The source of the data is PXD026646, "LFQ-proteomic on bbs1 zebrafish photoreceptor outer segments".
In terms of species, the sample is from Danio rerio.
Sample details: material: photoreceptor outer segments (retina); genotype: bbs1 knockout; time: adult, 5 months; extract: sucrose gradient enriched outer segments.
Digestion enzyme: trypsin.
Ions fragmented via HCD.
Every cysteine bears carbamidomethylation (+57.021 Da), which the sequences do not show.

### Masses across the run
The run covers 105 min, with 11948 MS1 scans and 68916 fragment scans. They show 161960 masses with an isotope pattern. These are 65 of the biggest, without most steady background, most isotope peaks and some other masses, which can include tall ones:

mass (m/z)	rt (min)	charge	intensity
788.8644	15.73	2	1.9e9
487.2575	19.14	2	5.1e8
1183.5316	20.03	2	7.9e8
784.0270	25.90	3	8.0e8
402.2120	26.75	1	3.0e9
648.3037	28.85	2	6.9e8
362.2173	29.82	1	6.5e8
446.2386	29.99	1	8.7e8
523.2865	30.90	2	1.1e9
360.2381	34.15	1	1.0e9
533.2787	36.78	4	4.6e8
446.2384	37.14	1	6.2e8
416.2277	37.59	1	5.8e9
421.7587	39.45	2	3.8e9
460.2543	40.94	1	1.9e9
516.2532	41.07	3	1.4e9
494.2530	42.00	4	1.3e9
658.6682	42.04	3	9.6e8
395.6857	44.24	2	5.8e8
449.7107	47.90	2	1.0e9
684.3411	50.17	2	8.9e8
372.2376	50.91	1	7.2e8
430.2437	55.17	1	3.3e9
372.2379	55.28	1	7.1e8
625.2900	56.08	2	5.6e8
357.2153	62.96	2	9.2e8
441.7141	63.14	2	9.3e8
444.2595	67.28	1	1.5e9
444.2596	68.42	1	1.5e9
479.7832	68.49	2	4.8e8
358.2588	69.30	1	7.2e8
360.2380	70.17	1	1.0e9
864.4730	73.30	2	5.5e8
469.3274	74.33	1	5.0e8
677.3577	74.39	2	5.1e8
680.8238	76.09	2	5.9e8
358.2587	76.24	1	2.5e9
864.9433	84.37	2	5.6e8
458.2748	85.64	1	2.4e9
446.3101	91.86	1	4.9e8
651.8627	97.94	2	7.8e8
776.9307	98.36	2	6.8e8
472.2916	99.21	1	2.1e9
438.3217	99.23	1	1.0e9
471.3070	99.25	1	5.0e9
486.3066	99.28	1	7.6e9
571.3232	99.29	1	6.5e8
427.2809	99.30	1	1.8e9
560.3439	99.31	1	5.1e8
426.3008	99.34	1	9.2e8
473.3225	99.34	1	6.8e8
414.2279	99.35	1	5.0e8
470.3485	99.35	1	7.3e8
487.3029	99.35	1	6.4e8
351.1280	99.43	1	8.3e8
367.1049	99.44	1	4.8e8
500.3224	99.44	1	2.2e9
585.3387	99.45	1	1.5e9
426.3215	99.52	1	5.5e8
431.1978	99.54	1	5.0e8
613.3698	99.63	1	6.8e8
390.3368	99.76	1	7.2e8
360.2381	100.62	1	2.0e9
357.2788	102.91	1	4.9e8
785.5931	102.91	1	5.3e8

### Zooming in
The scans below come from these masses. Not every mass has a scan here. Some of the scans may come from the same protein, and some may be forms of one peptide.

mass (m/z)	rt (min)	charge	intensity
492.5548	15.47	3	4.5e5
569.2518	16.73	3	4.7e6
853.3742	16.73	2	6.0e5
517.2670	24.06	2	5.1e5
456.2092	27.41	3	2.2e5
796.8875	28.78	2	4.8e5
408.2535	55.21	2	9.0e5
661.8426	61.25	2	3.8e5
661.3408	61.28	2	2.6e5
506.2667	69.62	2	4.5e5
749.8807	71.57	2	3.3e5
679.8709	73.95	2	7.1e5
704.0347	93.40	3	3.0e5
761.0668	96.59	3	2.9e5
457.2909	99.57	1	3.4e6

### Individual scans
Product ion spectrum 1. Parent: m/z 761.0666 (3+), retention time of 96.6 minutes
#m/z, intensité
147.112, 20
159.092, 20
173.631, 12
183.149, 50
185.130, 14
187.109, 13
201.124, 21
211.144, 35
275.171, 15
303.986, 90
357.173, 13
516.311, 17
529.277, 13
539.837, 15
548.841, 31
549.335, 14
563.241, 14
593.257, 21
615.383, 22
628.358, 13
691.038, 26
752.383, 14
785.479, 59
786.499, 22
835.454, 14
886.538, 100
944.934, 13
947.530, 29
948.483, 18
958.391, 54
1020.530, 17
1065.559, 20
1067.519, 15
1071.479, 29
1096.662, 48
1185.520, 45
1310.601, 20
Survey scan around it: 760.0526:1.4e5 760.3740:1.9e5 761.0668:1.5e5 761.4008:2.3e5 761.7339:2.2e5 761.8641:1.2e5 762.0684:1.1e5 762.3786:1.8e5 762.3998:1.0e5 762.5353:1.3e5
Candidate: EEHQTFADINPLTGIVLQGAK - highly likely, 90%
Ions assigned: 147.112 [y1], 183.149 [internal PL-CO], 201.124 [y2-NH3], 211.144 [internal PL], 275.171 [y3], 516.311 [y5], 539.837 [y11-H2O 2+], 548.841 [y11 2+], 593.257 [b10 2+], 615.383 [y6], 785.479 [y8], 886.538 [y9], 958.391 [b8], 1071.479 [b9], 1096.662 [y11], 1185.520 [b10]

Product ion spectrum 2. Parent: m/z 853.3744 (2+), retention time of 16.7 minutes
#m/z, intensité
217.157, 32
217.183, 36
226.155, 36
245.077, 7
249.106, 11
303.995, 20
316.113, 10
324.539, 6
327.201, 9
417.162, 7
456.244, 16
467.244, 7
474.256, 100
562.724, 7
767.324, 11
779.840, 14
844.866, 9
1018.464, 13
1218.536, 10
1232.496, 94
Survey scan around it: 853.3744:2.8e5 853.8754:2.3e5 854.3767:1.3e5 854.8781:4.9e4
Candidate: TADEAAEGEKDDPKTE - highly likely, 90%
Ions assigned: 226.155 [internal PK], 245.077 [internal DE], 249.106 [y2], 316.113 [internal ADE], 327.201 [internal PKT], 417.162 [b4], 456.244 [y4-H2O], 474.256 [y4], 767.324 [y14 2+], 779.840 [b15 2+], 844.866 [precursor-NH3 2+], 1018.464 [y9], 1218.536 [y11], 1232.496 [b12]

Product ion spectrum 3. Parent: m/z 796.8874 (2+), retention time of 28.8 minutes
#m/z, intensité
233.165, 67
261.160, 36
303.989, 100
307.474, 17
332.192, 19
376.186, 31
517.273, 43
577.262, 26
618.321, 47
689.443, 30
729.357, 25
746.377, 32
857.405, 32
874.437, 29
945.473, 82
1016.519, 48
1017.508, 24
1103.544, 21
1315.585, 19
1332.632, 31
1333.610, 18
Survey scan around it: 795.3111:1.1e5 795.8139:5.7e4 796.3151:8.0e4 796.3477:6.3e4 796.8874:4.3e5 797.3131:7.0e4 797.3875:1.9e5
Candidate: FLDNSAAQQTGQNAK - almost certain, 99%
Ions assigned: 233.165 [a2], 261.160 [b2], 332.192 [y3], 376.186 [b3], 517.273 [y5], 577.262 [b5], 618.321 [y6], 729.357 [y7-NH3], 746.377 [y7], 857.405 [y8-NH3], 874.437 [y8], 945.473 [y9], 1016.519 [y10], 1103.544 [y11], 1315.585 [y13-NH3]

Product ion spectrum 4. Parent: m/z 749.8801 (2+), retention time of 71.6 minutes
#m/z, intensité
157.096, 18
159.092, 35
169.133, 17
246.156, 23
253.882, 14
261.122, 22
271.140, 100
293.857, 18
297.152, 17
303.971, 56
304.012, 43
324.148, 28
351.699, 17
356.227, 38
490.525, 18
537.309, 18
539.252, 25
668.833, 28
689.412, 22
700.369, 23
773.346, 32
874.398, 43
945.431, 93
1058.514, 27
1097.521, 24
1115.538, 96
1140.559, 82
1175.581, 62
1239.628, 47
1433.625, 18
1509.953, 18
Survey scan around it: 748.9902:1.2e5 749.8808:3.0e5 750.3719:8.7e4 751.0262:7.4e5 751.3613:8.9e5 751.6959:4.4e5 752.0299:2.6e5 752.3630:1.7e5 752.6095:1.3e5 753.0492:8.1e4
Candidate: VGNLGLATSFYNDK - almost certain, 99%
Ions assigned: 157.096 [b2], 271.140 [b3], 537.309 [b6-NH3], 773.346 [y6], 874.398 [y7], 945.431 [y8], 1058.514 [y9], 1097.521 [y10-H2O], 1115.538 [y10]

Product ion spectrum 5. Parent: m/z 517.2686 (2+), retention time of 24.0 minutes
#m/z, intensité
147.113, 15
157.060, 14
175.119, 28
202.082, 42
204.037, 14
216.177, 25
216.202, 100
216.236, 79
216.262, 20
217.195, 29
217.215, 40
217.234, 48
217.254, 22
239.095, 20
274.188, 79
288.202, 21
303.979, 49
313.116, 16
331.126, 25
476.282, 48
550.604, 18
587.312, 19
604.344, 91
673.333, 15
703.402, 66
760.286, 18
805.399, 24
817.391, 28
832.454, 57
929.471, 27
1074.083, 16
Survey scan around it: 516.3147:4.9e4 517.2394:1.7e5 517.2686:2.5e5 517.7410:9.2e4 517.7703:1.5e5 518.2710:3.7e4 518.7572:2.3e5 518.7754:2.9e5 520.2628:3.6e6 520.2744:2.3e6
Candidate: NSEVQSTLR - almost certain, 99%
Ions assigned: 175.119 [y1], 202.082 [b2], 288.202 [y2], 313.116 [b3-H2O], 331.126 [b3], 476.282 [y4], 587.312 [y5-NH3], 604.344 [y5], 703.402 [y6], 832.454 [y7]

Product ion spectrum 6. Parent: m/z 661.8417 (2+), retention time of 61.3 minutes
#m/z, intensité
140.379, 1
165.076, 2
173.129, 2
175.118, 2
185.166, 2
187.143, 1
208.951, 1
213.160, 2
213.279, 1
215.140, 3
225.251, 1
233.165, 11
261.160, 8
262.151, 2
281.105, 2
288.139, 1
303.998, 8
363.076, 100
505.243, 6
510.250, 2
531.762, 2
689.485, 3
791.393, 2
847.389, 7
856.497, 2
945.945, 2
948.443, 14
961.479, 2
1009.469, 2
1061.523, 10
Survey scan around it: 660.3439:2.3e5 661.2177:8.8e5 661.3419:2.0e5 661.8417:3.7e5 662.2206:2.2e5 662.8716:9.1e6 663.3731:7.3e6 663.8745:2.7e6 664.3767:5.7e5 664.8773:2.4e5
Candidate: FIITGGNLEDSR as its M+1 isotope - highly likely, 90%
Ions assigned: 175.118 [y1], 233.165 [a2], 261.160 [b2], 262.151 [y2], 847.389 [y8], 948.443 [y9], 1061.523 [y10]

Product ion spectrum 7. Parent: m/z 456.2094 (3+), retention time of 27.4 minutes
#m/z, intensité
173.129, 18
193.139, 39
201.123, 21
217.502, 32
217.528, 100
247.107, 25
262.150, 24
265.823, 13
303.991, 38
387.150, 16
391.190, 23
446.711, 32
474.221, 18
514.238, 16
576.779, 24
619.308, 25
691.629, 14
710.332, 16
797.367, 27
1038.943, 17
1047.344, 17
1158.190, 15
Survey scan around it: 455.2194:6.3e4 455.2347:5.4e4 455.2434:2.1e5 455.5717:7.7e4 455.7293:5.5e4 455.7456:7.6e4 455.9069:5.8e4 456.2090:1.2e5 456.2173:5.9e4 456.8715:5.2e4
Candidate: TNGFVNGYHDSR - more likely than not, 80%
Ions assigned: 262.150 [y2], 474.221 [y8 2+], 514.238 [y4]

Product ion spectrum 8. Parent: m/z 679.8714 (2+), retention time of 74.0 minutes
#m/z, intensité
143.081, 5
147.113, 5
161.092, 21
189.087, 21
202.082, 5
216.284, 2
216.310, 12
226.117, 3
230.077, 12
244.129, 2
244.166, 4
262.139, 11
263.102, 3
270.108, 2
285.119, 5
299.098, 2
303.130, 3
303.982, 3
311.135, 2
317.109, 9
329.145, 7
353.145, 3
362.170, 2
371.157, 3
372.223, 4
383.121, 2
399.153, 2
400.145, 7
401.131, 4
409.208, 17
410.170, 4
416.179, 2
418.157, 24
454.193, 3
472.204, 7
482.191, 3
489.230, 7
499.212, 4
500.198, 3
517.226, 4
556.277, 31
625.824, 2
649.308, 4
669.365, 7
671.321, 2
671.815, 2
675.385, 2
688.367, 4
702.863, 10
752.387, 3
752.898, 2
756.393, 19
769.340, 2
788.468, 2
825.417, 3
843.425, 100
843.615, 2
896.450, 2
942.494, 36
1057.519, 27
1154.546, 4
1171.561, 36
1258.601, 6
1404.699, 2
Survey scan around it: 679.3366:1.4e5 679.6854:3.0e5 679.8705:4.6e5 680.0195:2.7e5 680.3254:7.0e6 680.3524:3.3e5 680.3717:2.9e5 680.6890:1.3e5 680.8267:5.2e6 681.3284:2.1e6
Candidate: none found
Seems to contain ions of: TSNDVSSIFFDK, 2+, precursor 680.32. Ions: 147.113 [y1], 189.087 [b2], 262.139 [y2], 303.130 [b3], 409.208 [y3], 418.157 [b4], 517.226 [b5], 556.277 [y4], 669.365 [y5], 756.393 [y6], 843.425 [y7], 942.494 [y8], 1057.519 [y9], 1171.561 [y10], 1258.601 [y11]

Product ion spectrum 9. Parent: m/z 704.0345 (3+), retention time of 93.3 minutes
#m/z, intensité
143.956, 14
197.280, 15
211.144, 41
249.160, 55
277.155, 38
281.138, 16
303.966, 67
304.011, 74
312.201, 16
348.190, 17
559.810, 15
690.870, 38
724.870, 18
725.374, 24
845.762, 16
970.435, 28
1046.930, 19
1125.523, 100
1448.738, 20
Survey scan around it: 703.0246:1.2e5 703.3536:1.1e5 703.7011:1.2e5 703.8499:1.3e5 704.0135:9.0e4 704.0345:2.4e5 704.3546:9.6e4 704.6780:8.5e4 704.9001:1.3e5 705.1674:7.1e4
Candidate: YLAALEPLLPEDELEHTR as its M+1 isotope - about even, 60%
Ions assigned: 249.160 [a2], 277.155 [b2], 348.190 [b3], 724.870 [y12 2+], 725.374 [y12 2+ isotope], 1125.523 [y9], 1448.738 [y12]

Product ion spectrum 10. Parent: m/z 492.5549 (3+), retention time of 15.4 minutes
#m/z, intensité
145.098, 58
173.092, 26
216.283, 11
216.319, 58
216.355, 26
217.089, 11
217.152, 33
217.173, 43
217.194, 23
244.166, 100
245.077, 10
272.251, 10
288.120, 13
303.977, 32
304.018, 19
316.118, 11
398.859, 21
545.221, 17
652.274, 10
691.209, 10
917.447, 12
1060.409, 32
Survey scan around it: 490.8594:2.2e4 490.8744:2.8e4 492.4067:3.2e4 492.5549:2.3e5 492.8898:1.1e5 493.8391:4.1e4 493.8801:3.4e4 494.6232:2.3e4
Candidate: TADEAAEGEKDDPK - about even, 60%
Ions assigned: 145.098 [a2], 173.092 [b2], 244.166 [y2], 288.120 [b3], 652.274 [y12 2+]

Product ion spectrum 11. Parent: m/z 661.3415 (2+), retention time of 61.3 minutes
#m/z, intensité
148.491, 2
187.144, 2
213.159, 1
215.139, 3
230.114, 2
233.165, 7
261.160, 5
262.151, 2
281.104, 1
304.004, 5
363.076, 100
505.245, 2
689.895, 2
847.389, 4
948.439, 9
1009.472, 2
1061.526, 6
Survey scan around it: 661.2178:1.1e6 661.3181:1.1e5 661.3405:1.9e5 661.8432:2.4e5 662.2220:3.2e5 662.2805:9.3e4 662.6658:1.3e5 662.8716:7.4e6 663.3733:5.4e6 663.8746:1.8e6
Candidate: FIITGGNLEDSR - highly likely, 90%
Ions assigned: 233.165 [a2], 261.160 [b2], 262.151 [y2], 847.389 [y8], 948.439 [y9], 1061.526 [y10]

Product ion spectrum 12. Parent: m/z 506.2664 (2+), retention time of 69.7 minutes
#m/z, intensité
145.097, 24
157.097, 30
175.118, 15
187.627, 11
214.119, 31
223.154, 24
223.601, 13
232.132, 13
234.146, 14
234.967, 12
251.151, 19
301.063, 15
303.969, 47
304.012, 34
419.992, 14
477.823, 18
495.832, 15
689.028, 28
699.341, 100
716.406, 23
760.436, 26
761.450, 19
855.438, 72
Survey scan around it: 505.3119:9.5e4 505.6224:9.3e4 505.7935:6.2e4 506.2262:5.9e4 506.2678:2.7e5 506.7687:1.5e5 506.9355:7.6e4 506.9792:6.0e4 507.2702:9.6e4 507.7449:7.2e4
Candidate: GVGVFETFR - almost certain, 98%
Ions assigned: 157.097 [b2], 175.118 [y1], 214.119 [b3], 699.341 [y5], 855.438 [y7]

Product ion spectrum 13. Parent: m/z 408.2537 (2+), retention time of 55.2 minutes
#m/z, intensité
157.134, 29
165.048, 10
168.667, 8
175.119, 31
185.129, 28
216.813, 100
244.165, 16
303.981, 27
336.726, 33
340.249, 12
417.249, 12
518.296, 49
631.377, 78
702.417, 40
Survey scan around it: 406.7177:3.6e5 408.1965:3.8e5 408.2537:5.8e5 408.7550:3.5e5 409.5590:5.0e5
Candidate: LALTLER - almost certain, 99%
Ions assigned: 157.134 [a2], 175.119 [y1], 185.129 [b2], 417.249 [y3], 518.296 [y4], 631.377 [y5], 702.417 [y6]

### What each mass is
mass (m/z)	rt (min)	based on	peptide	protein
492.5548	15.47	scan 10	TADEAAEGEKDDPK (uncertain)	hmgn7, if the peptide is right
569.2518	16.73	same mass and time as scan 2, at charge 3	TADEAAEGEKDDPKTE	hmgn7
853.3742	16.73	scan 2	TADEAAEGEKDDPKTE	hmgn7
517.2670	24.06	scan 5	NSEVQSTLR	osbp
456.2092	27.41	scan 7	TNGFVNGYHDSR (uncertain)	ddx3xa, if the peptide is right
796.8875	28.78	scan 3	FLDNSAAQQTGQNAK	anks4b
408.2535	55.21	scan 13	LALTLER	cratb
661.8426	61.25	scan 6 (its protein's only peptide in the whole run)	FIITGGNLEDSR as its M+1 isotope	tatdn1 (rests on one peptide)
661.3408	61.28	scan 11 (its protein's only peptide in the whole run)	FIITGGNLEDSR	tatdn1 (rests on one peptide)
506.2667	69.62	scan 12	GVGVFETFR	scarb2c
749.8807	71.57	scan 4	VGNLGLATSFYNDK	ddx3xa
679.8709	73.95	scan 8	no label	-
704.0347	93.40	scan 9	YLAALEPLLPEDELEHTR as its M+1 isotope (uncertain)	cratb, if the peptide is right
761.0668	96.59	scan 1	EEHQTFADINPLTGIVLQGAK	scarb2c
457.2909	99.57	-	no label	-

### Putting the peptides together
- Scans 1 and 12: 2 peptides of Lysosome membrane protein 2c (scarb2c, A0AB13A953). These scans cover residues 165-173 and 363-383 of its 478 residues.